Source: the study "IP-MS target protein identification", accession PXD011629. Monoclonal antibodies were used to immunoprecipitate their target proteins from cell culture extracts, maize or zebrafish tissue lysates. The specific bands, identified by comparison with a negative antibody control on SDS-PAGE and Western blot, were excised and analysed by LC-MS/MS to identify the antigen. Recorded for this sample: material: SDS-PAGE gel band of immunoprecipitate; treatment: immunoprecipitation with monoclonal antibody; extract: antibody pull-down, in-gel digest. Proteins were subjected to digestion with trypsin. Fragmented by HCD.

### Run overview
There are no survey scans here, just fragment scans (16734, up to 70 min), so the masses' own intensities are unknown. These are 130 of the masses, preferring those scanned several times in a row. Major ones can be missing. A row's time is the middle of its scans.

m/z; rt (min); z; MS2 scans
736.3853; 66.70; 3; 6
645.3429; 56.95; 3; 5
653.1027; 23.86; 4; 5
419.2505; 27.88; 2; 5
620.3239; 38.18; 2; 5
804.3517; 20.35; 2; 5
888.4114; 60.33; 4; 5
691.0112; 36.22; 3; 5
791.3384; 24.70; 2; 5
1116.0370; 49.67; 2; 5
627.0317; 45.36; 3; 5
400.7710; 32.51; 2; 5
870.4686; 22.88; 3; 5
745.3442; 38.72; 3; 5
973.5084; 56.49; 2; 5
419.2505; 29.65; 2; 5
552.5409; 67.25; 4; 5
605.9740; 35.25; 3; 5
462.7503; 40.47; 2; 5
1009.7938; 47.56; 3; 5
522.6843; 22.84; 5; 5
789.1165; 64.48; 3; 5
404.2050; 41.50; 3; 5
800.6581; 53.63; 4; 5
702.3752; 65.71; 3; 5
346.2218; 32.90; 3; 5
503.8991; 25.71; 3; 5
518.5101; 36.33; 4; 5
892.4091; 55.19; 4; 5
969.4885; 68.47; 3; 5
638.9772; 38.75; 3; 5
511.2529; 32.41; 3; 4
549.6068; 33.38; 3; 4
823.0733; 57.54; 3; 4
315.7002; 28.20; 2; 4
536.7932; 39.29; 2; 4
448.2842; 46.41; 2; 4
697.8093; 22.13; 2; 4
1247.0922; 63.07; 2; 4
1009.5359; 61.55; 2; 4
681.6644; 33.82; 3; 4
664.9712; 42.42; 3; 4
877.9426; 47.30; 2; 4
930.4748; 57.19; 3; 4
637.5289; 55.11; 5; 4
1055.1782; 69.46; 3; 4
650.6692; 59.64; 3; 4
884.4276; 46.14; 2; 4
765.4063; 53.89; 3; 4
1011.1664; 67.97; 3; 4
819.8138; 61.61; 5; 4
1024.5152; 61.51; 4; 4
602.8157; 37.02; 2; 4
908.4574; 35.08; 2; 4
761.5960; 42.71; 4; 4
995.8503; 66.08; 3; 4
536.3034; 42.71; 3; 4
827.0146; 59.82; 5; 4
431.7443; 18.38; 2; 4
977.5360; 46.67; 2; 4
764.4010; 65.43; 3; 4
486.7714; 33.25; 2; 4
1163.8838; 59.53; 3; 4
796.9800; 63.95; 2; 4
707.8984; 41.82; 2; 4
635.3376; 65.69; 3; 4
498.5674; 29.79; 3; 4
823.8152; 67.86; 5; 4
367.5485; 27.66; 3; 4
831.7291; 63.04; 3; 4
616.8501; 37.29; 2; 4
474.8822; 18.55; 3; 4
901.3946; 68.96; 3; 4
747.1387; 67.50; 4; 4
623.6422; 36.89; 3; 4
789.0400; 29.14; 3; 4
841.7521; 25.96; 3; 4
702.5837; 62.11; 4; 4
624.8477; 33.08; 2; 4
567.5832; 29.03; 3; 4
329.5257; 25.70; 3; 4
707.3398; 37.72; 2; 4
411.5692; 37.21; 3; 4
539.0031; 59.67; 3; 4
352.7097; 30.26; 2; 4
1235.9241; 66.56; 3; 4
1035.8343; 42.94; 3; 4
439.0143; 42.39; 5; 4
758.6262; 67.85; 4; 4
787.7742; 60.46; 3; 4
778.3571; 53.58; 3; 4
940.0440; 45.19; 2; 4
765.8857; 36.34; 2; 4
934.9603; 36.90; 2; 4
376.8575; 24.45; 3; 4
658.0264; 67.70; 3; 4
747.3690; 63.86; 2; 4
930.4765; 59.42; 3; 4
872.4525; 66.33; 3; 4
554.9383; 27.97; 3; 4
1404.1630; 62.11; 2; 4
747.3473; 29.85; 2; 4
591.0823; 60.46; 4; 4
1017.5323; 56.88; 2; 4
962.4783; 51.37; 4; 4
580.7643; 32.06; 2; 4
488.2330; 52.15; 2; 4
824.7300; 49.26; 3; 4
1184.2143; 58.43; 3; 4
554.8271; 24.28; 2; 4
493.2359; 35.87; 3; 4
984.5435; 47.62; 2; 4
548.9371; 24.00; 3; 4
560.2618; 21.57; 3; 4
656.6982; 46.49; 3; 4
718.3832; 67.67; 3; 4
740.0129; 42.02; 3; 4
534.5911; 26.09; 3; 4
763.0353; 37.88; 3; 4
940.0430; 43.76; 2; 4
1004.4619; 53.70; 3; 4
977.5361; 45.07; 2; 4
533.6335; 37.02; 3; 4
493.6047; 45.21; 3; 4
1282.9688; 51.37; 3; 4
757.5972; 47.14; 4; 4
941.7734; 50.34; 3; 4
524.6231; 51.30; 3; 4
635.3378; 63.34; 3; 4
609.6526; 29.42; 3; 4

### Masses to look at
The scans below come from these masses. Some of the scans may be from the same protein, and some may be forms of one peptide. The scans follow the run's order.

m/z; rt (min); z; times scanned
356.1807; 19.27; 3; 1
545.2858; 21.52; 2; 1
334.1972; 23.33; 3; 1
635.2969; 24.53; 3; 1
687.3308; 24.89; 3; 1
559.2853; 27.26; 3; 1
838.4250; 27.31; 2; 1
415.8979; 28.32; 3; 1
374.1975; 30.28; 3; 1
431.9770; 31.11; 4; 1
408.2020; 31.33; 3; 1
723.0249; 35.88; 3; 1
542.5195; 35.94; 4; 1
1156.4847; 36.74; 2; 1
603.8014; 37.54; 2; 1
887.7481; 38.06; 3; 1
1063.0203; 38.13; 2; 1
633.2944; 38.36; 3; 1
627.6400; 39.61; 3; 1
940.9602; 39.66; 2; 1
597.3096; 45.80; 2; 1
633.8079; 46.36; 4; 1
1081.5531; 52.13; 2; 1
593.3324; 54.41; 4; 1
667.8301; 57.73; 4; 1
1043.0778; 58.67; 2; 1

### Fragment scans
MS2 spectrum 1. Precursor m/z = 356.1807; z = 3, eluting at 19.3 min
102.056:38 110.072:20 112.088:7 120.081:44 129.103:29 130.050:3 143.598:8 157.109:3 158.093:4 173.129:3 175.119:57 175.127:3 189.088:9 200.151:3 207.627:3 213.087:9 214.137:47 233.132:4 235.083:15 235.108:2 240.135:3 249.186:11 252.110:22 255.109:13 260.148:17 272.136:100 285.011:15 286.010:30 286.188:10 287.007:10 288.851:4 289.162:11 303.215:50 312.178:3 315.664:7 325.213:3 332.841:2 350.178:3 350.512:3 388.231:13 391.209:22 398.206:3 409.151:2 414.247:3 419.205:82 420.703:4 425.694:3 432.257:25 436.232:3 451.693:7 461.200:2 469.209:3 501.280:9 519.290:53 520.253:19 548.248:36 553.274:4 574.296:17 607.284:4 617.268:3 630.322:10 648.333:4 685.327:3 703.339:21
Top candidate: RDFESEKR (near certain, 99%)
Source protein: Unconventional myosin-XVIIIa (MYO18A, Q92614, Homo sapiens)
Fragment annotation:
- 272.136: b2
- 419.205: b3
- 175.119: y1
- 519.290: y4
- 303.215: y2
- 120.081: imm. F
- 102.056: imm. E
- 548.248: b4
- 432.257: y3
- 391.209: a3
- 520.253: a4
- 260.148: y4(2+)
- 255.109: b2-NH3
- 630.322: y5-H2O
- 286.188: y2-NH3
- 501.280: y4-H2O
- 143.598: y2-NH3(2+)
- 315.664: y5-H2O(2+)
- 112.088: imm. R-NH3
- 648.333: y5
- 158.093: y1-NH3
- 350.512: parent-H2O(3+) isotope
- 207.627: y3-H2O(2+)
- 350.178: parent-H2O(3+)
- 617.268: b5-H2O
- 157.109: y1-H2O
- 414.247: y3-H2O
- 398.206: y6(2+)

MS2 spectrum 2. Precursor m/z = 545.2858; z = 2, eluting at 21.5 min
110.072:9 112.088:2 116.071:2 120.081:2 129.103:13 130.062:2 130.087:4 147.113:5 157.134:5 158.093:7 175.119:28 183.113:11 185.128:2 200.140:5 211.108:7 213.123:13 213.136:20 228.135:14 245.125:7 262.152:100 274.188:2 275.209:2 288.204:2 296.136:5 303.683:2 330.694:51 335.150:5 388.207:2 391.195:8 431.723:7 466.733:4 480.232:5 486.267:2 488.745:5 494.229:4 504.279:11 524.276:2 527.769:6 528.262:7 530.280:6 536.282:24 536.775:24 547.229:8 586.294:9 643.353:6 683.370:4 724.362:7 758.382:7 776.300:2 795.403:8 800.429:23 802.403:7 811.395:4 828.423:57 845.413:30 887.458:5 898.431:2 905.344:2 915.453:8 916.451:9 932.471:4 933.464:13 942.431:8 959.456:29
Top candidate: LNSDRLESR (near certain, 99%)
Source protein: Unconventional myosin-XVIIIa (MYO18A, Q92614, Homo sapiens)
Fragment annotation:
- 262.152: y2
- 828.423: b7
- 330.694: y5(2+)
- 845.413: y7-NH3
- 959.456: y8-NH3
- 175.119: y1
- 536.775: parent-NH3(2+)
- 536.282: parent-H2O(2+)
- 800.429: a7
- 228.135: b2
- 504.279: y4
- 916.451: b8 isotope
- 586.294: b5
- 915.453: b8
- 391.195: y3
- 211.108: b2-NH3
- 431.723: y7(2+)
- 158.093: y1-NH3
- 245.125: y2-NH3
- 758.382: y6-NH3
- 643.353: y5-NH3
- 488.745: y8(2+)
- 887.458: a8
- 200.140: a2
- 480.232: y8-NH3(2+)
- 811.395: b7-NH3
- 898.431: b8-NH3
- 486.267: y4-H2O
- 112.088: imm. R-NH3
- 388.207: y6(2+)

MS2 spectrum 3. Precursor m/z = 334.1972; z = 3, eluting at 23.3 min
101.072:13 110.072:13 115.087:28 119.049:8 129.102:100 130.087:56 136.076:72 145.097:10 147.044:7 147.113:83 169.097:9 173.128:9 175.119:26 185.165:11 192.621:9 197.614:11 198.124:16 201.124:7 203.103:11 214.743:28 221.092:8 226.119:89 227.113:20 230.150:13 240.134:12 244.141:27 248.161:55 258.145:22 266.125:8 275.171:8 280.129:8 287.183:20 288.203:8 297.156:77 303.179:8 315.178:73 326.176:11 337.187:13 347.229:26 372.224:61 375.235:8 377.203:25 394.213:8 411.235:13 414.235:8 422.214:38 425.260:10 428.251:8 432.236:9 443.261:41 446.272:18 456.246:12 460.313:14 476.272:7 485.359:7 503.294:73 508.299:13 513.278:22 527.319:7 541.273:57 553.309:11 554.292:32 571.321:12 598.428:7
Top candidate: SRAPELVTK (near certain, 99%)
Source protein: Unconventional myosin-XVIIIa (MYO18A, Q92614, Homo sapiens)
Fragment annotation:
- 129.102: y1-H2O
- 147.113: y1
- 315.178: b3
- 541.273: b5
- 130.087: y1-NH3
- 248.161: y2
- 244.141: b2
- 347.229: y3
- 513.278: a5
- 287.183: a3
- 227.113: b2-NH3
- 460.313: y4
- 230.150: y2-H2O
- 197.614: b4-H2O(2+)

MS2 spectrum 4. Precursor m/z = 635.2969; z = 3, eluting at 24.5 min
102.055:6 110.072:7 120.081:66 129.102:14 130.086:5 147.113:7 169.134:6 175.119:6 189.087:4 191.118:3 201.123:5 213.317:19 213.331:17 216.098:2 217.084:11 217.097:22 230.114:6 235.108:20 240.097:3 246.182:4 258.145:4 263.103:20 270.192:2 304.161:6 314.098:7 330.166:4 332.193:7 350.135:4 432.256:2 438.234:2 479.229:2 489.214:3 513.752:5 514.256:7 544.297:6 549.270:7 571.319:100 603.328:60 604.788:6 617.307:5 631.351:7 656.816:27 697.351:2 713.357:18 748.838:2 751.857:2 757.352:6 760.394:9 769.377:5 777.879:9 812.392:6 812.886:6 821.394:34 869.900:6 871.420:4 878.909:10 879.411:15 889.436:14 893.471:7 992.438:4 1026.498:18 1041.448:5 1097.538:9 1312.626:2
Top candidate: FDSELSQAHEEAQREK (near certain, 99%)
Source protein: Unconventional myosin-XVIIIa (MYO18A, Q92614, Homo sapiens)
Fragment annotation:
- 120.081: imm. F
- 821.394: y14(2+)
- 656.816: y11(2+)
- 263.103: b2
- 235.108: a2
- 1026.498: y8
- 713.357: y12(2+)
- 879.411: y15(2+) isotope
- 889.436: y7
- 129.102: y1-H2O
- 217.084: int(SE)
- 878.909: y15(2+)
- 760.394: y6
- 1097.538: y9
- 777.879: y13(2+)
- 147.113: y1
- 549.270: y9(2+)
- 110.072: imm. H
- 631.351: y5
- 812.886: y14-NH3(2+)
- 869.900: y15-H2O(2+)
- 812.392: y14-H2O(2+)
- 604.788: y10-NH3(2+)
- 102.055: imm. E
- 130.086: y1-NH3
- 201.123: int(LS)
- 513.752: y8(2+)
- 350.135: b3
- 189.087: int(SE-CO)
- 258.145: y2-H2O
- 330.166: int(SEL)
- 871.420: y7-H2O
- 1312.626: y11
- 216.098: int(SQ)
- 432.256: y3

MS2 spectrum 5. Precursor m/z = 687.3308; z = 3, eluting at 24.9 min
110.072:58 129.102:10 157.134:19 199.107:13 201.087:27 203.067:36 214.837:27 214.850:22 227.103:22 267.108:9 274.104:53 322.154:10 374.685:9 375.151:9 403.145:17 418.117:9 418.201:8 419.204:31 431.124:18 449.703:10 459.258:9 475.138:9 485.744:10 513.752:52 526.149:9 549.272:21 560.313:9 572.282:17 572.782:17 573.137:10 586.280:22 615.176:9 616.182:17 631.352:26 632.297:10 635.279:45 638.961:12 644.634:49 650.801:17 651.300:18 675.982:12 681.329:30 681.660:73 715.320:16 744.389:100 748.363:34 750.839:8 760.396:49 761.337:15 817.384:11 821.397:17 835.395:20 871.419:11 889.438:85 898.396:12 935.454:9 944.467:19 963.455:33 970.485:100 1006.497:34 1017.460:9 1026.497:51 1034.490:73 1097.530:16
Relative to scan 4, this peptide measures about 156.10 Da heavier. Shared peaks include that scan's y5, y6, y7, y8, y8(2+), y9, y9(2+) and y14(2+). Moved by the same mass: scan 4's b2 to 419.204 (b3 here).
Top candidate: RFDSELSQAHEEAQREK (near certain, 99%)
Source protein: Unconventional myosin-XVIIIa (MYO18A, Q92614, Homo sapiens)
Fragment annotation:
- 889.438: y7
- 1034.490: b9
- 681.660: parent-NH3(3+)
- 110.072: imm. H
- 513.752: y8(2+)
- 1026.497: y8
- 760.396: y6
- 635.279: b5
- 203.067: int(DS)
- 748.363: b6
- 1006.497: a9
- 963.455: b8
- 419.204: b3
- 681.329: parent-H2O(3+)
- 201.087: int(EA)
- 631.352: y5
- 586.280: b10(2+)
- 549.272: y9(2+)
- 835.395: b7
- 651.300: b11(2+) isotope
- 650.801: b11(2+)
- 821.397: y14(2+)
- 1097.530: y9
- 715.320: b12(2+)
- 817.384: b7-H2O
- 871.419: y7-H2O
- 129.102: y1-H2O
- 1017.460: b9-NH3
- 560.313: y4
- 935.454: a8
- 374.685: b6(2+)
- 267.108: int(HE)
- 750.839: b13(2+)
- 418.201: b7(2+)

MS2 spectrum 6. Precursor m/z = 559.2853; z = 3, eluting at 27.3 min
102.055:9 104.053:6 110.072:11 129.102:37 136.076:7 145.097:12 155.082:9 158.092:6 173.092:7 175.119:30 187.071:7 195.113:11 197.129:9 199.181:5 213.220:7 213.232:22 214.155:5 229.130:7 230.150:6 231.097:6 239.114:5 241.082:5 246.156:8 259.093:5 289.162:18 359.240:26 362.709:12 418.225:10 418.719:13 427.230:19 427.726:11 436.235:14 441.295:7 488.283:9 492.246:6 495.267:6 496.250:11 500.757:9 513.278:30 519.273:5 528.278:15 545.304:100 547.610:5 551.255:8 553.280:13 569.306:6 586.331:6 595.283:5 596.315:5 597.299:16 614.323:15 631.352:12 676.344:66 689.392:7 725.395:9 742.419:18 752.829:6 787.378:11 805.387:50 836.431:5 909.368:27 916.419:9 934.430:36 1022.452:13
Top candidate: QLRDTKEEMGELAR (near certain, 99%)
Source protein: Unconventional myosin-XVIIIa (MYO18A, Q92614, Homo sapiens)
Fragment annotation:
- 545.304: y5
- 676.344: y6
- 805.387: y7
- 934.430: y8
- 513.278: b4
- 175.119: y1
- 359.240: y3
- 427.230: b7-H2O(2+)
- 742.419: b6
- 597.299: b5-NH3
- 614.323: b5
- 528.278: y5-NH3
- 436.235: b7(2+)
- 553.280: parent-H2O(3+)
- 362.709: b6-H2O(2+)
- 496.250: b4-NH3
- 787.378: y7-H2O
- 427.726: b7-NH3(2+)
- 488.283: y4
- 916.419: y8-H2O
- 725.395: b6-NH3
- 102.055: imm. E
- 500.757: b8(2+)
- 246.156: y2
- 187.071: int(GE)
- 229.130: y2-NH3
- 230.150: int(TK)
- 495.267: b4-H2O
- 231.097: int(EE-CO)
- 104.053: imm. M
- 586.331: a5
- 158.092: y1-NH3
- 492.246: b8-NH3(2+)
- 241.082: int(EE-H2O)
- 259.093: int(EE)
- 214.155: a2
- 596.315: b5-H2O

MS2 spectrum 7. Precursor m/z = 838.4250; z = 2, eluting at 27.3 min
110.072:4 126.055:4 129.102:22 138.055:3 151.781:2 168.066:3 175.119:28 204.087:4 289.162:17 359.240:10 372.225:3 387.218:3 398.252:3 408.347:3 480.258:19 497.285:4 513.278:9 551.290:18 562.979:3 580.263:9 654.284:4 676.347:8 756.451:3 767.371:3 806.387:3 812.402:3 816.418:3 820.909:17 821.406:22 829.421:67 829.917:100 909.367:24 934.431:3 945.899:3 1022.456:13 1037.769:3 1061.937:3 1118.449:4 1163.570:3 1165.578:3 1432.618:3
The same neutral mass as scan 6, in a different charge state and at about the same time. Recurring here: scan 6's b4, y1, y3, y6 and y8.
Top candidate: QLRDTKEEMGELAR (very likely, 90%)
Source protein: Unconventional myosin-XVIIIa (MYO18A, Q92614, Homo sapiens)
Fragment annotation:
- 829.917: parent-NH3(2+)
- 829.421: parent-H2O(2+)
- 175.119: y1
- 359.240: y3
- 513.278: b4
- 676.347: y6
- 934.431: y8
- 1163.570: y10
- 398.252: b3

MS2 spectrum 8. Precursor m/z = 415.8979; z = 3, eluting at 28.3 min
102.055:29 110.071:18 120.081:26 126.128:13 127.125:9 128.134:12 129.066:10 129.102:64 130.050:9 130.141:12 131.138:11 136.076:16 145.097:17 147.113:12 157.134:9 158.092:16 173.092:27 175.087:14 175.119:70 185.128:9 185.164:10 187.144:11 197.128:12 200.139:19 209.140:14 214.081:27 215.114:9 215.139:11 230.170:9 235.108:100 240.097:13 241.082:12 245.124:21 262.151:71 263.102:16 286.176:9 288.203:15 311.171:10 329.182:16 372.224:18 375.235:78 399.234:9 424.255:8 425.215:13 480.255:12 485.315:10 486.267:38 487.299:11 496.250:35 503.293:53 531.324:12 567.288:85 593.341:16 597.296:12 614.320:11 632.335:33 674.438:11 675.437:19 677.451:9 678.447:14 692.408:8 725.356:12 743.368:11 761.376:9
Top candidate: AKTALEEQLSR (near certain, 99%)
Source protein: Unconventional myosin-XVIIIa (MYO18A, Q92614, Homo sapiens)
Fragment annotation:
- 375.235: y3
- 262.151: y2
- 175.119: y1
- 503.293: y4
- 486.267: y4-NH3
- 632.335: y5
- 102.055: imm. E
- 245.124: y2-NH3
- 200.139: b2
- 372.224: b4
- 158.092: y1-NH3
- 329.182: int(QLS)
- 743.368: y6-H2O
- 614.320: y5-H2O
- 311.171: int(QLS-H2O)
- 761.376: y6
- 286.176: int(TAL)

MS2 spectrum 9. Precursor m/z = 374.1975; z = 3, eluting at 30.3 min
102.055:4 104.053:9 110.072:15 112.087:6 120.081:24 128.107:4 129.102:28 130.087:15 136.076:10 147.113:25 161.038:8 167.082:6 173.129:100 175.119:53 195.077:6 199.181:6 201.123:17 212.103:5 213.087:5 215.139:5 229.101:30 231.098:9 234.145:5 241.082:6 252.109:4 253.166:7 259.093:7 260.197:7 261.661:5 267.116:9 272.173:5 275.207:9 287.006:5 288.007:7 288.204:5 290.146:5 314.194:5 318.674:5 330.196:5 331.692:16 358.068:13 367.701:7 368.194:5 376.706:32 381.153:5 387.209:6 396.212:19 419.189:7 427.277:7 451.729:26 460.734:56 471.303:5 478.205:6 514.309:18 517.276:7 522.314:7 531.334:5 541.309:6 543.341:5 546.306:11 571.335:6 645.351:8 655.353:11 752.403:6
Top candidate: SLEEMSLRR (near certain, 99%)
Source protein: Unconventional myosin-XVIIIa (MYO18A, Q92614, Homo sapiens)
Fragment annotation:
- 173.129: a2
- 460.734: y7(2+)
- 175.119: y1
- 451.729: y7-H2O(2+)
- 396.212: y6(2+)
- 514.309: y4-NH3
- 201.123: b2
- 331.692: y5(2+)
- 104.053: imm. M
- 231.098: int(EE-CO)
- 645.351: y5-NH3
- 427.277: y3-NH3
- 259.093: int(EE)
- 517.276: y8(2+)
- 112.087: imm. R-NH3
- 241.082: int(EE-H2O)
- 387.209: y6-H2O(2+)
- 368.194: parent-H2O(3+)
- 531.334: y4
- 314.194: y2-NH3
- 102.055: imm. E

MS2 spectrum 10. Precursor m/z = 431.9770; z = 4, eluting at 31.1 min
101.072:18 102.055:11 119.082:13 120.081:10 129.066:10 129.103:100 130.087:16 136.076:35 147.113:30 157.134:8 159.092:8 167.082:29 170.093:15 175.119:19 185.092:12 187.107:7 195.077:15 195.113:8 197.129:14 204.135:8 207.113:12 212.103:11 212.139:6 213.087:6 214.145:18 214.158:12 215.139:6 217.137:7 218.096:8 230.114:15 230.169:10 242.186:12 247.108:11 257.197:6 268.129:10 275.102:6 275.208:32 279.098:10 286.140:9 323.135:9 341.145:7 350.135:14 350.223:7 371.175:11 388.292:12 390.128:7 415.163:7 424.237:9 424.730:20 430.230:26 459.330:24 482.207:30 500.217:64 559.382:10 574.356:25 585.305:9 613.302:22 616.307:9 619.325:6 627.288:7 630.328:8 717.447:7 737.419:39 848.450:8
Top candidate: EMKELQTQYDALKK (very likely, 90%)
Source protein: Unconventional myosin-XVIIIa (MYO18A, Q92614, Homo sapiens)
Fragment annotation:
- 129.103: y1-H2O
- 500.217: b4-H2O
- 737.419: y6
- 136.076: imm. Y
- 275.208: y2
- 147.113: y1
- 574.356: y5
- 459.330: y4
- 613.302: b5-H2O
- 424.730: y7-NH3(2+)
- 101.072: imm. Q
- 130.087: y1-NH3
- 350.135: int(YDA)
- 388.292: y3
- 102.055: a1
- 371.175: b3-H2O
- 230.169: y4(2+)
- 424.237: y7-H2O(2+)
- 848.450: y7-NH3
- 257.197: y2-H2O

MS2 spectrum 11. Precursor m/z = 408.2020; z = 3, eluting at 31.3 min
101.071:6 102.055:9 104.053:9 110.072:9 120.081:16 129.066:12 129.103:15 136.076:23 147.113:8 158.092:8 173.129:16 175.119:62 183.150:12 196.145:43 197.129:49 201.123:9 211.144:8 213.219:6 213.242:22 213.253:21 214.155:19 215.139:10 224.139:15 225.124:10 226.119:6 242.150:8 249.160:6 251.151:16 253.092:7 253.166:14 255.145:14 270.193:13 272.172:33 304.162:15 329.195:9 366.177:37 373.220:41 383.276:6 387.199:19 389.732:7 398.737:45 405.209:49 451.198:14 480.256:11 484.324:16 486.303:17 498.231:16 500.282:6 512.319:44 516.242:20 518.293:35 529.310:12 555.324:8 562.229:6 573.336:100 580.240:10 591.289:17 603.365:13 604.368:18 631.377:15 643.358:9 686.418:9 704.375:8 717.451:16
Top candidate: LRLEMEM[Oxidation]ER (near certain, 99%)
Source protein: Unconventional myosin-XVIIIa (MYO18A, Q92614, Homo sapiens)
Fragment annotation:
- 175.119: y1
- 512.319: b4
- 516.242: y4-CH4SO
- 387.199: y3-CH4SO
- 484.324: a4
- 304.162: y2
- 253.166: b2-NH3
- 451.198: y3
- 270.193: b2
- 580.240: y4
- 643.358: b5
- 102.055: imm. E
- 104.053: imm. M
- 158.092: y1-NH3
- 562.229: y4-H2O
- 383.276: b3

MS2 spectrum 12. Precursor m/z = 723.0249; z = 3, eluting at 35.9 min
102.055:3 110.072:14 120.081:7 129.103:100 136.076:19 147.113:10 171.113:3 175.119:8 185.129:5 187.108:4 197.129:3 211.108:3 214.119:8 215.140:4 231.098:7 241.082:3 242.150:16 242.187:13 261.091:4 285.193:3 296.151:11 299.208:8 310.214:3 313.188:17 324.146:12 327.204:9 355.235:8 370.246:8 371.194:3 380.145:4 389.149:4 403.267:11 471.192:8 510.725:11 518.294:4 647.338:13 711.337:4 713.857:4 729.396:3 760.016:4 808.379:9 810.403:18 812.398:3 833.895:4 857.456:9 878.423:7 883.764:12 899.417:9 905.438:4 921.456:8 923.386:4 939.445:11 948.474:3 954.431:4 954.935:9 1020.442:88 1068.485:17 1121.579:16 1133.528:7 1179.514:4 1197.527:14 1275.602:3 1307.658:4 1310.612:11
Top candidate: LKQMEVQLEEEYEDKQK (near certain, 99%)
Source protein: Unconventional myosin-XVIIIa (MYO18A, Q92614, Homo sapiens)
Fragment annotation:
- 129.103: y1-H2O
- 136.076: imm. Y
- 810.403: y6
- 1068.485: y8
- 1197.527: y9
- 647.338: y5
- 242.187: b2
- 1310.612: y10
- 403.267: y3
- 939.445: y7
- 147.113: y1
- 857.456: b7
- 954.935: y15-NH3(2+)
- 899.417: y14(2+)
- 370.246: b3
- 518.294: y4
- 1179.514: y9-H2O
- 389.149: int(QME)
- 833.895: y13(2+)
- 954.431: y15-H2O(2+)
- 371.194: int(QLE)
- 102.055: imm. E
- 729.396: b6

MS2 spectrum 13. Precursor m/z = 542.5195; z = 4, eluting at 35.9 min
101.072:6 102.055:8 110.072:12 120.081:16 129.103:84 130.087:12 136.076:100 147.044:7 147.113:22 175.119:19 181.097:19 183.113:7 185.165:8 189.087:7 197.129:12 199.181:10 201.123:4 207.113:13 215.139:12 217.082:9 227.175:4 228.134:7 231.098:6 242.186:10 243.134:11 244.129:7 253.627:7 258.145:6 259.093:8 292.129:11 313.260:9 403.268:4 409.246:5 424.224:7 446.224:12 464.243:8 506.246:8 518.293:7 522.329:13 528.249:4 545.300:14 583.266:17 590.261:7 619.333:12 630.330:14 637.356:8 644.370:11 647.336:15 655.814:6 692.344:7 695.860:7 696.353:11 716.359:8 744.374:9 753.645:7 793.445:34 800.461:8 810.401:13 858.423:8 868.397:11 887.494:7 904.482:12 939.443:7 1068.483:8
Same neutral mass as scan 12, in a different charge state and at about the same time. The peaks in common include scan 12's b2, y1, y3, y4, y5, y6, y7 and y8.
Top candidate: LKQMEVQLEEEYEDKQK (near certain, 99%)
Source protein: Unconventional myosin-XVIIIa (MYO18A, Q92614, Homo sapiens)
Fragment annotation:
- 136.076: imm. Y
- 129.103: y1-H2O
- 147.113: y1
- 647.336: y5
- 630.330: b5
- 810.401: y6
- 130.087: y1-NH3
- 242.186: b2
- 102.055: imm. E
- 1068.483: y8
- 518.293: y4
- 939.443: y7
- 590.261: y9-H2O(2+)
- 101.072: imm. Q
- 655.814: y10(2+)
- 258.145: y2-NH3
- 403.268: y3

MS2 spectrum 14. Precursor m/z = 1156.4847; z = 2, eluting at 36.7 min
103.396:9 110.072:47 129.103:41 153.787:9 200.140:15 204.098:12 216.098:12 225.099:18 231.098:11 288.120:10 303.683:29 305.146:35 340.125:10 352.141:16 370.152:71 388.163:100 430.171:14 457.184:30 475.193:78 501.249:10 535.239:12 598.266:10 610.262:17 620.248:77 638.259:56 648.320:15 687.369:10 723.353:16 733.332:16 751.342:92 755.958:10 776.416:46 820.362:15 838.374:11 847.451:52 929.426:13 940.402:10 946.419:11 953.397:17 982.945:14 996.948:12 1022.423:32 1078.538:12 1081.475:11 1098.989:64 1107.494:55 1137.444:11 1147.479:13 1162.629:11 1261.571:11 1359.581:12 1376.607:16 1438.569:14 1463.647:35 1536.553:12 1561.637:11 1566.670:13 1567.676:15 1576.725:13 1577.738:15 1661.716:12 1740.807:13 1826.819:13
Top candidate: YSHSYLSDS[Phospho]DTEAKLTETNA (likely, 75%); or YSHSYLSDSDT[Phospho]EAKLTETNA (long shot, 25%)
These differ only in where the modification sits.
Source protein: Unconventional myosin-XVIIIa (MYO18A, Q92614, Homo sapiens)
Fragment annotation, assuming the first:
- 388.163: b3
- 751.342: b6
- 475.193: b4
- 620.248: b5-H2O
- 370.152: b3-H2O
- 638.259: b5
- 1107.494: parent-H3PO4(2+)
- 847.451: y8
- 110.072: imm. H
- 776.416: y7
- 305.146: y3
- 1463.647: y14-H3PO4
- 1022.423: b9-H3PO4
- 457.184: b4-H2O
- 225.099: int(SH)
- 610.262: a5
- 953.397: b8
- 733.332: b6-H2O
- 1376.607: y13-H3PO4
- 1577.738: y15-H3PO4 isotope
- 200.140: int(AK)
- 820.362: b7-H2O
- 1567.676: b14-H3PO4 isotope
- 648.320: y6
- 1438.569: b13-H3PO4
- 1566.670: b14-H3PO4
- 1576.725: y15-H3PO4
- 1147.479: parent-H2O(2+)
- 1826.819: y17-H3PO4
- 535.239: y5
- 1536.553: b13
- 1359.581: y12
- 204.098: y2
- 216.098: int(TN)
- 838.374: b7
- 1561.637: y14
- 1137.444: b10-H3PO4
- 231.098: int(TE)
- 288.120: y3-NH3
- 501.249: int(HSYL)

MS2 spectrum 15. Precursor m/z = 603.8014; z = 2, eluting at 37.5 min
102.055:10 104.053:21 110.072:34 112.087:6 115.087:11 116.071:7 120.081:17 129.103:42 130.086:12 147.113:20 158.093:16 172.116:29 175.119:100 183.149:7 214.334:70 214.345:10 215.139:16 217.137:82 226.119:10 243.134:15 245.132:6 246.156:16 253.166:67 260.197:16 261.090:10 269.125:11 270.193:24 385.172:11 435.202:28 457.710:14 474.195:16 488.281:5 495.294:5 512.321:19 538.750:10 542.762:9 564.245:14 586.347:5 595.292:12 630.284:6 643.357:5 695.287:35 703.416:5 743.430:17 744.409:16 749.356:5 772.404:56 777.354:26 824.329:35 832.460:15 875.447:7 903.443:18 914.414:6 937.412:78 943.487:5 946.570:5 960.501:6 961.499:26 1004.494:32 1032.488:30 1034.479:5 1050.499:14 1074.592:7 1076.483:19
Relative to scan 11, this peptide measures about 16.00 Da lighter. The peaks in common include scan 11's b2, b4, b5 and y1. Shifted by that mass: scan 11's y3 to 435.202, y4 to 564.245.
Top candidate: LRLEMEMER (near certain, 99%)
Source protein: Unconventional myosin-XVIIIa (MYO18A, Q92614, Homo sapiens)
Fragment annotation:
- 175.119: y1
- 937.412: y7
- 253.166: b2-NH3
- 772.404: b6
- 695.287: y5
- 824.329: y6
- 1004.494: a8
- 1032.488: b8
- 435.202: y3
- 270.193: b2
- 104.053: imm. M
- 512.321: b4
- 1076.483: y8-NH3
- 903.443: b7
- 158.093: y1-NH3
- 744.409: a6
- 215.139: int(LE-CO)
- 243.134: int(LE)
- 564.245: y4
- 595.292: parent-NH3(2+)
- 102.055: imm. E
- 261.090: int(EM)
- 538.750: y8-NH3(2+)
- 875.447: a7
- 112.087: imm. R-NH3
- 643.357: b5
- 495.294: b4-NH3

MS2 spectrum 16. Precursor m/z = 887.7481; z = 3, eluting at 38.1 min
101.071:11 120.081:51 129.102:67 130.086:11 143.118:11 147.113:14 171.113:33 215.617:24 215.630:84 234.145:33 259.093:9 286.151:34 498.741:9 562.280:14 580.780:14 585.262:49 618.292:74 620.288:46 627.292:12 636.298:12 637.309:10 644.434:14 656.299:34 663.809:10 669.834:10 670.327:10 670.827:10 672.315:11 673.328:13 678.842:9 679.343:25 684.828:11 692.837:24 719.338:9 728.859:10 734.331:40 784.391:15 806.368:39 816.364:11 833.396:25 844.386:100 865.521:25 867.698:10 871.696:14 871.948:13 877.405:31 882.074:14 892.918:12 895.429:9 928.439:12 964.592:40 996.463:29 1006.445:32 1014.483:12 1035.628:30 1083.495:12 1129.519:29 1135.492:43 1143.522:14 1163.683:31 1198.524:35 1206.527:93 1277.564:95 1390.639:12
Top candidate: REPSDAKTEEQIAAEEAWNETEK (near certain, 99%)
Source protein: Unconventional myosin-XVIIIa (MYO18A, Q92614, Homo sapiens)
Fragment annotation:
- 1277.564: y11
- 1206.527: y10
- 129.102: y1-H2O
- 585.262: b5
- 620.288: y5
- 1135.492: y9
- 806.368: y6
- 656.299: b6
- 286.151: b2
- 1006.445: y8
- 877.405: y7
- 692.837: b12(2+)
- 784.391: b7
- 882.074: parent-NH3(3+)
- 1143.522: b10
- 147.113: y1
- 636.298: b11(2+)
- 928.439: b17(2+)
- 627.292: b11-H2O(2+)
- 892.918: b16(2+)
- 1014.483: b9
- 1390.639: y12
- 101.071: imm. Q
- 130.086: y1-NH3
- 259.093: int(EE)
- 498.741: b9-H2O(2+)
Probably mixed in: VLRPQVTAVAQQNQGEVPEPQDMK (3+, m/z 888.13): y5 618.292, y7 844.386, b8 865.521, b9 964.592, b10 1035.628, y10 1129.519, b11 1163.683

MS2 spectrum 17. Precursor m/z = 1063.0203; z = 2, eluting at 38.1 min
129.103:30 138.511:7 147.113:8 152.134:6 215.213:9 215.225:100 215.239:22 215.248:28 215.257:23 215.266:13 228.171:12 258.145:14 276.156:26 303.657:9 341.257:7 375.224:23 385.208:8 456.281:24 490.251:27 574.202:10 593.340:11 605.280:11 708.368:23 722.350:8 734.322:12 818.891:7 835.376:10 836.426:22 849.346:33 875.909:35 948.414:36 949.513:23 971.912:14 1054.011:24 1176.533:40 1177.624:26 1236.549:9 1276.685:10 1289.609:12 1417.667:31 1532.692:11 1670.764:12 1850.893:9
Top candidate: VKLDHDGAILDVDEDDVEK (near certain, 99%)
Source protein: Unconventional myosin-XVIIIa (MYO18A, Q92614, Homo sapiens)
Fragment annotation:
- 1176.533: y10
- 948.414: y8
- 875.909: b16(2+)
- 849.346: y7
- 1417.667: y13
- 129.103: y1-H2O
- 490.251: y4
- 276.156: y2
- 1177.624: b11
- 456.281: b4
- 1054.011: parent-H2O(2+)
- 949.513: b9
- 708.368: b6
- 375.224: y3
- 836.426: b8
- 258.145: y2-H2O
- 734.322: y6
- 1289.609: y11
- 228.171: b2
- 1532.692: y14
- 593.340: b5
- 605.280: y5
- 835.376: y15(2+)
- 1276.685: b12
- 147.113: y1
- 341.257: b3

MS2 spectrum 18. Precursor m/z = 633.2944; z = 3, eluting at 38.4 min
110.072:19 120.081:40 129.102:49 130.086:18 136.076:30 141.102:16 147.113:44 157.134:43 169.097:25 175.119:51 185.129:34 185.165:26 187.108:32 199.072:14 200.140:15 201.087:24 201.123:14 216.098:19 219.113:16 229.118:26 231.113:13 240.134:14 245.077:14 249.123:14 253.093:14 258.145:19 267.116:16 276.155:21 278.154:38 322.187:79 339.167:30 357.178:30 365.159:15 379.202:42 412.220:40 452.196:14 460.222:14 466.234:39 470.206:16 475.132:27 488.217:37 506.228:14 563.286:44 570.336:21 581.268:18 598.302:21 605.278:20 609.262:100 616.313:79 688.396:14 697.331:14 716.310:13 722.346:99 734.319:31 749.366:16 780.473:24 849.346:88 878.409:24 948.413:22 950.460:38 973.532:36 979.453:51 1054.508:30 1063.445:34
Against scan 17, the neutral mass is about 227.16 Da lighter. The peaks in common include scan 17's y1, y2, y5, y6, y7 and y8. Shifted by that mass: that scan's b4 to 229.118 (b2 here), b8 to 609.262 (b6 here), b9 to 722.346 (b7 here), b11 to 950.460 (b9 here).
Top candidate: LDHDGAILDVDEDDVEK (near certain, 99%)
Source protein: Unconventional myosin-XVIIIa (MYO18A, Q92614, Homo sapiens)
Fragment annotation:
- 609.262: b6
- 722.346: b7
- 849.346: y7
- 129.102: y1-H2O
- 147.113: y1
- 950.460: b9
- 1063.445: y9
- 734.319: y6
- 357.178: int(DGAI)
- 475.132: int(DEDD)
- 229.118: b2
- 948.413: y8
- 276.155: y2
- 605.278: y5
- 110.072: imm. H
- 258.145: y2-H2O
- 130.086: y1-NH3
- 581.268: a6
- 201.123: a2
- 716.310: y6-H2O

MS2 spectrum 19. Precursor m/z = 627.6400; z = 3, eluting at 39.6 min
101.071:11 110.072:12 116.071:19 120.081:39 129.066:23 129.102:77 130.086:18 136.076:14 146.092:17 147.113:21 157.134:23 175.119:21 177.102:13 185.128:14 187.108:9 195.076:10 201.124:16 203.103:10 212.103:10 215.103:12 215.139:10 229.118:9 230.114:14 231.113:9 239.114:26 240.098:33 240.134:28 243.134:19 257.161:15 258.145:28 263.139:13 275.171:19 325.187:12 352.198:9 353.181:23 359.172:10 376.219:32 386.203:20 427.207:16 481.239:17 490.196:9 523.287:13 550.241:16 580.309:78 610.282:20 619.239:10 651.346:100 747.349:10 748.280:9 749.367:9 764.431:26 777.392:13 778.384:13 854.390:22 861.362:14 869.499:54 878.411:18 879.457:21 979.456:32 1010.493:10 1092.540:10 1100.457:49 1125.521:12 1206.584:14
Top candidate: QQLEEKDMDIAGFTQK (near certain, 99%)
Source protein: Unconventional myosin-XVIIIa (MYO18A, Q92614, Homo sapiens)
Fragment annotation:
- 651.346: y6
- 580.309: y5
- 129.102: y1-H2O
- 1100.457: b9-NH3
- 120.081: imm. F
- 240.098: b2-NH3
- 376.219: y3
- 258.145: y2-NH3
- 239.114: b2-H2O
- 764.431: y7
- 129.066: int(AG)
- 157.134: int(IA-CO)
- 353.181: b3-NH3
- 854.390: b7-NH3
- 879.457: y8
- 147.113: y1
- 610.282: b5-H2O
- 243.134: int(LE)
- 275.171: y2
- 130.086: y1-NH3
- 481.239: b4-H2O
- 201.124: int(DI-CO)
- 550.241: b9-H2O(2+)
- 427.207: b7-H2O(2+)
- 257.161: y2-H2O
- 230.114: int(TQ)
- 185.128: int(IA)
- 523.287: y4
- 1125.521: y10
- 101.071: a1
- 215.139: int(LE-CO)
- 1010.493: y9
- 212.103: int(TQ-H2O)
- 747.349: y13-H2O(2+)
- 490.196: int(KDMD)
- 229.118: int(DI)
- 352.198: b3-H2O

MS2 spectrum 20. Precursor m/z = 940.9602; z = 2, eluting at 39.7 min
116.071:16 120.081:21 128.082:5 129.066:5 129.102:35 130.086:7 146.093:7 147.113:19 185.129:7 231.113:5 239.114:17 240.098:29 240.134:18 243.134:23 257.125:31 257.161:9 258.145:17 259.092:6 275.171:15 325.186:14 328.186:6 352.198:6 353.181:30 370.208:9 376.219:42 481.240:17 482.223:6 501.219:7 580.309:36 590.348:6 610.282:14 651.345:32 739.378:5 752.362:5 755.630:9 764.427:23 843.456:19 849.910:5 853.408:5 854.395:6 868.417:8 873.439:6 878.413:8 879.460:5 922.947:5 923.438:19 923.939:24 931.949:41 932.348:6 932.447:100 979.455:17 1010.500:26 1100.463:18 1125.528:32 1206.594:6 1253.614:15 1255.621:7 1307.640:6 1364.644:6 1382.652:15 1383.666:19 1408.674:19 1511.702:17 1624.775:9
The same neutral mass as scan 19, at another charge and at about the same time. The peaks in common include that scan's y2, y3, y5, y6, y7, y8, y9 and y10.
Top candidate: QQLEEKDMDIAGFTQK (near certain, 99%)
Source protein: Unconventional myosin-XVIIIa (MYO18A, Q92614, Homo sapiens)
Fragment annotation:
- 932.447: parent-NH3(2+)
- 376.219: y3
- 931.949: parent-H2O(2+)
- 580.309: y5
- 129.102: y1-H2O
- 651.345: y6
- 1125.528: y10
- 257.125: b2
- 353.181: b3-NH3
- 240.098: b2-NH3
- 1010.500: y9
- 243.134: int(LE)
- 764.427: y7
- 120.081: imm. F
- 1383.666: y12 isotope
- 147.113: y1
- 1100.463: b9-NH3
- 239.114: b2-H2O
- 1511.702: y13
- 258.145: y2-NH3
- 481.240: b4-H2O
- 275.171: y2
- 1382.652: y12
- 1253.614: y11
- 610.282: b5-H2O
- 370.208: b3
- 257.161: y2-H2O
- 1624.775: y14
- 868.417: y15-NH3(2+)
- 130.086: y1-NH3
- 185.129: int(IA)
- 482.223: b4-NH3
- 259.092: int(EE)
- 854.395: b7-NH3
- 352.198: b3-H2O
- 1364.644: y12-H2O
- 879.460: y8
- 853.408: b7-H2O
- 129.066: int(AG)

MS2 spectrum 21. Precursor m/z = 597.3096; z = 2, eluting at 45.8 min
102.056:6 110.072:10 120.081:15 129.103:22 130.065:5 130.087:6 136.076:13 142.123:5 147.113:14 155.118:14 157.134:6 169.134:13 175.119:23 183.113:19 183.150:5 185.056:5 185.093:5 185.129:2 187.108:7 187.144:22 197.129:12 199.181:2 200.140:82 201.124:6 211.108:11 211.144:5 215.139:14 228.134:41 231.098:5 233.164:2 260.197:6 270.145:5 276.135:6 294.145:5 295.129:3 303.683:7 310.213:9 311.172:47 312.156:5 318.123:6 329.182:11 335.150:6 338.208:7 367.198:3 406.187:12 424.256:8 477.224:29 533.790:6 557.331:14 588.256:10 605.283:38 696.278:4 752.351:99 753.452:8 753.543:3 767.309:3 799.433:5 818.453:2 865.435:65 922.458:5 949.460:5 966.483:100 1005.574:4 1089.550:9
Top candidate: NLTLFQAAC[Carbamidomethyl]R (toss-up, 50%); or NITLFQAAC[Carbamidomethyl]R (toss-up, 50%)
I/L variants: identical fragment masses.
Source protein: Unconventional myosin-XVIIIa (MYO18A, Q92614, Homo sapiens)
Fragment annotation, assuming the first:
- 966.483: y8
- 752.351: y6
- 200.140: a2
- 865.435: y7
- 311.172: b3-H2O
- 228.134: b2
- 605.283: y5
- 477.224: y4
- 175.119: y1
- 187.144: int(LT-CO)
- 120.081: imm. F
- 215.139: int(LT)
- 406.187: y3
- 197.129: int(LT-H2O)
- 329.182: b3
- 211.108: b2-NH3
- 588.256: y5-NH3
- 424.256: b4-H2O
- 276.135: int(FQ)
- 318.123: y2-NH3
- 335.150: y2
- 312.156: b3-NH3
- 949.460: y8-NH3

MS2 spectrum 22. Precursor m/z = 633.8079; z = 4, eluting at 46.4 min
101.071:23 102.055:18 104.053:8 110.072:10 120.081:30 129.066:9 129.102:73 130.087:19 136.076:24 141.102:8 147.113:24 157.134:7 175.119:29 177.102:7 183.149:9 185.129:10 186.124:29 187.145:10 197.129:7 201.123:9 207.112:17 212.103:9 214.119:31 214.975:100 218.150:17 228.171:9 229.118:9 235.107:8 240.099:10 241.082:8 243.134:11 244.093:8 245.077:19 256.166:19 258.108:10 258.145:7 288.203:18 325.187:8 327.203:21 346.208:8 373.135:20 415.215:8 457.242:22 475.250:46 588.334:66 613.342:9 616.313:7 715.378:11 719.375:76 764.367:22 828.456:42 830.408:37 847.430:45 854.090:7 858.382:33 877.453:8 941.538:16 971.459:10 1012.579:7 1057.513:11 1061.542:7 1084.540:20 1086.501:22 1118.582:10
Top candidate: VKDQEEELDEQAGTIQMLEQAK (near certain, 99%)
Source protein: Unconventional myosin-XVIIIa (MYO18A, Q92614, Homo sapiens)
Fragment annotation:
- 719.375: y6
- 129.102: y1-H2O
- 588.334: y5
- 475.250: y4
- 847.430: y7
- 830.408: y7-NH3
- 858.382: b7
- 147.113: y1
- 101.071: imm. Q
- 1086.501: b9
- 457.242: y4-H2O
- 373.135: int(DQE)
- 130.087: y1-NH3
- 102.055: imm. E
- 218.150: y2
- 971.459: b8
- 1118.582: y10
- 228.171: b2
- 201.123: y2-NH3
- 325.187: b3-H2O
- 104.053: imm. M
- 415.215: y7-H2O(2+)
- 346.208: y3

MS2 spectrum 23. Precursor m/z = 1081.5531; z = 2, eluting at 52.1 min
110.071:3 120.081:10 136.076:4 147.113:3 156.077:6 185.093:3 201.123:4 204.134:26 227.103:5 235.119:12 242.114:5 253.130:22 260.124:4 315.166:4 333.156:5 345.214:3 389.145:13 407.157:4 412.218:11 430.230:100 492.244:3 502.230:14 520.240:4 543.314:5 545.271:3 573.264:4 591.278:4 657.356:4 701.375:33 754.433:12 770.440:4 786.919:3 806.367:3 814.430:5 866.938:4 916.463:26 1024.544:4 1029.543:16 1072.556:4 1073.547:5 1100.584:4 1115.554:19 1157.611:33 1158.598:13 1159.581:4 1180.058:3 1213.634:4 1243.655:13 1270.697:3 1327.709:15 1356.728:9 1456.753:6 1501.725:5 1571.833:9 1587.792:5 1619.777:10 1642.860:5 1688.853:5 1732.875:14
Top candidate: DGFSLASQLKSEELNLPEGK (near certain, 99%)
Source protein: Unconventional myosin-XVIIIa (MYO18A, Q92614, Homo sapiens)
Fragment annotation:
- 430.230: y4
- 204.134: y2
- 1115.554: y10
- 1029.543: b10-H2O
- 502.230: b5-H2O
- 1732.875: b16
- 1243.655: y11
- 389.145: b4-H2O
- 412.218: y4-H2O
- 120.081: imm. F
- 1619.777: b15
- 1356.728: y12
- 1571.833: y14
- 543.314: y5
- 1642.860: y15
- 227.103: int(PE)
- 770.440: y7
- 520.240: b5
- 591.278: b6
- 657.356: y6
- 573.264: b6-H2O
- 1072.556: parent-H2O(2+)
- 407.157: b4
- 201.123: int(SL)
- 315.166: y3-H2O
- 866.938: b16(2+)
- 806.367: b8
- 492.244: a5
- 147.113: y1

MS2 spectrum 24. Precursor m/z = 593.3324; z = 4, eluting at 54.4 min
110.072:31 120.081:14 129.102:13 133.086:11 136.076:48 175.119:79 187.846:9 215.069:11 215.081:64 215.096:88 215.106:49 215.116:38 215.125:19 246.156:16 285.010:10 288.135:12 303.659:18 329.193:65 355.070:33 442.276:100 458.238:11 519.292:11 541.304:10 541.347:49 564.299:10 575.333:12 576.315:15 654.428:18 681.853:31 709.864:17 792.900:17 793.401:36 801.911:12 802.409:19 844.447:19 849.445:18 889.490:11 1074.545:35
Top candidate: QRYGASLLHTYAGPSLLVLGPR isolated at M+1 (very likely, 90%)
Source protein: Unconventional myosin-XVIIIa (MYO18A, Q92614, Homo sapiens)
Fragment annotation:
- 442.276: y4
- 175.119: y1
- 329.193: y3
- 541.347: y5
- 136.076: imm. Y
- 793.401: b15-NH3(2+)
- 110.072: imm. H
- 802.409: b15(2+) isotope
- 849.445: b16-H2O(2+)
- 654.428: y6
- 792.900: b15-H2O(2+)
- 709.864: b13(2+)
- 801.911: b15(2+)
- 889.490: b8
- 564.299: b10(2+)

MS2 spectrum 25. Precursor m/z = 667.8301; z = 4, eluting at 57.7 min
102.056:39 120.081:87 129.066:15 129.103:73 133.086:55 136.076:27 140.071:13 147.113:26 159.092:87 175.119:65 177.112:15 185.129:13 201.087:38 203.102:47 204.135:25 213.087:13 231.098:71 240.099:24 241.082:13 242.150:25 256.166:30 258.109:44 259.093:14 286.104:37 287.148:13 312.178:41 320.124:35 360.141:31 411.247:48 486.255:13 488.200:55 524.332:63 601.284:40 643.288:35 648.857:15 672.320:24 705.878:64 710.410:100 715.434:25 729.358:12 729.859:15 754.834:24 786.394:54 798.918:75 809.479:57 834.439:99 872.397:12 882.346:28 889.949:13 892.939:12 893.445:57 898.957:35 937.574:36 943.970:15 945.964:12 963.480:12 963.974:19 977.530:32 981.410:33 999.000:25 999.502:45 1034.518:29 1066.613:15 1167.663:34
Top candidate: TEEQIAAEEAWNETEKVWLVHR (near certain, 99%)
Source protein: Unconventional myosin-XVIIIa (MYO18A, Q92614, Homo sapiens)
Fragment annotation:
- 710.410: y5
- 834.439: y13(2+)
- 159.092: imm. W
- 798.918: y12(2+)
- 231.098: b2
- 175.119: y1
- 705.878: y11(2+)
- 524.332: y4
- 809.479: y6
- 488.200: b4
- 411.247: y3
- 203.102: a2
- 999.502: y16(2+) isotope
- 258.109: int(EQ)
- 312.178: y2
- 601.284: b5
- 102.056: imm. E
- 201.087: int(AE)
- 937.574: y7
- 898.957: y14(2+)
- 1167.663: y9
- 360.141: b3
- 256.166: int(IAA)
- 1034.518: y17(2+)
- 242.150: int(QI)
- 999.000: y16(2+)
- 240.099: int(EQ-H2O)
- 672.320: b6
- 963.974: y15(2+) isotope
- 1066.613: y8
- 648.857: y10(2+)
- 259.093: int(EE)
- 889.949: y14-H2O(2+)
- 241.082: int(EE-H2O)
- 213.087: b2-H2O
- 185.129: int(IA)
- 963.480: y15(2+)
- 872.397: b8

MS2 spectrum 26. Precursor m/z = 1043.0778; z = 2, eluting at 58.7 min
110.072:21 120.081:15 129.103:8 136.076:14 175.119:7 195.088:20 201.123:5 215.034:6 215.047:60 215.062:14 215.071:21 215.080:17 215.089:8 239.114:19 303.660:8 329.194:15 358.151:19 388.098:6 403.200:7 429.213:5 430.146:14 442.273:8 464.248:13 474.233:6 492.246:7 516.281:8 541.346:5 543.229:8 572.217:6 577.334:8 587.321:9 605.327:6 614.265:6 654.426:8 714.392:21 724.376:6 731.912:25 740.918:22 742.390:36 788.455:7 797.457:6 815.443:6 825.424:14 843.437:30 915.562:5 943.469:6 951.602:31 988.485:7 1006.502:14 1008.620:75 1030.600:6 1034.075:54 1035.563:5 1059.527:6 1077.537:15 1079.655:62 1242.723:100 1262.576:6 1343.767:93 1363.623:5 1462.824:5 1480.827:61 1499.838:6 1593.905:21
Top candidate: YGASLLHTYAGPSLLVLGPR (near certain, 99%)
Source protein: Unconventional myosin-XVIIIa (MYO18A, Q92614, Homo sapiens)
Fragment annotation:
- 1242.723: y12
- 1343.767: y13
- 1008.620: y10
- 1079.655: y11
- 1480.827: y14
- 1034.075: parent-H2O(2+)
- 742.390: b7
- 951.602: y9
- 843.437: b8
- 731.912: y14-H2O(2+)
- 740.918: y14(2+)
- 110.072: imm. H
- 1593.905: y15
- 714.392: a7
- 239.114: int(HT)
- 1077.537: b10
- 329.194: y3
- 825.424: b8-H2O
- 136.076: imm. Y
- 1006.502: b9
- 464.248: a5
- 587.321: b6-H2O
- 577.334: a6
- 442.273: y4
- 654.426: y6
- 175.119: y1
- 492.246: b5
- 788.455: y15-H2O(2+)
- 988.485: b9-H2O
- 724.376: b7-H2O
- 605.327: b6
- 815.443: a8
- 474.233: b5-H2O
- 1059.527: b10-H2O
- 797.457: y15(2+)
- 201.123: int(SL)
- 1462.824: y14-H2O
- 541.346: y5

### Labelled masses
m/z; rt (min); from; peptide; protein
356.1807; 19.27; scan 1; RDFESEKR; MYO18A
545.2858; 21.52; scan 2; LNSDRLESR; MYO18A
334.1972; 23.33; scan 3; SRAPELVTK; MYO18A
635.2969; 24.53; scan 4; FDSELSQAHEEAQREK; MYO18A
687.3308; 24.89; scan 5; RFDSELSQAHEEAQREK; MYO18A
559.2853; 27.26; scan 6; QLRDTKEEMGELAR; MYO18A
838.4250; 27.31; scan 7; QLRDTKEEMGELAR; MYO18A
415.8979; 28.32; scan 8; AKTALEEQLSR; MYO18A
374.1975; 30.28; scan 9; SLEEMSLRR; MYO18A
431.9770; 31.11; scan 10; EMKELQTQYDALKK; MYO18A
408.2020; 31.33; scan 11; LRLEMEM[Oxidation]ER; MYO18A
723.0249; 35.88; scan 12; LKQMEVQLEEEYEDKQK; MYO18A
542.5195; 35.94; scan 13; LKQMEVQLEEEYEDKQK; MYO18A
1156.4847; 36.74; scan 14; YSHSYLSDS[Phospho]DTEAKLTETNA (site uncertain); MYO18A
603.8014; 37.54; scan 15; LRLEMEMER; MYO18A
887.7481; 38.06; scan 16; REPSDAKTEEQIAAEEAWNETEK; MYO18A
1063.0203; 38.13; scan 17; VKLDHDGAILDVDEDDVEK; MYO18A
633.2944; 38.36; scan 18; LDHDGAILDVDEDDVEK; MYO18A
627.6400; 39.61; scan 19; QQLEEKDMDIAGFTQK; MYO18A
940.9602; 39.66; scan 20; QQLEEKDMDIAGFTQK; MYO18A
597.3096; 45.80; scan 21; NLTLFQAAC[Carbamidomethyl]R (I or L uncertain); MYO18A
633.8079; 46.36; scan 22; VKDQEEELDEQAGTIQMLEQAK; MYO18A
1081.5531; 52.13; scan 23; DGFSLASQLKSEELNLPEGK; MYO18A
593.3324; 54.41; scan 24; QRYGASLLHTYAGPSLLVLGPR isolated at M+1; MYO18A
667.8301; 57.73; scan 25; TEEQIAAEEAWNETEKVWLVHR; MYO18A
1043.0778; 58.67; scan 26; YGASLLHTYAGPSLLVLGPR; MYO18A

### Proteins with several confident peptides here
- Scans 1, 2, 3, 4, 5, 6, 7, 8, 9, 10, 11, 12, 13, 14, 15, 16, 17, 18, 19, 20, 21, 22, 23, 24, 25 and 26: 22 peptides of Unconventional myosin-XVIIIa (MYO18A, Q92614, Homo sapiens). These scans cover residues 35-43, 191-199, 329-377, 380-398, 427-448, 1191-1200, 1282-1290, 1325-1338, 1462-1478, 1500-1515, 1551-1581, 1608-1624, 1646-1653, 1726-1736, 1879-1892 and 2035-2054 of its 2054 residues.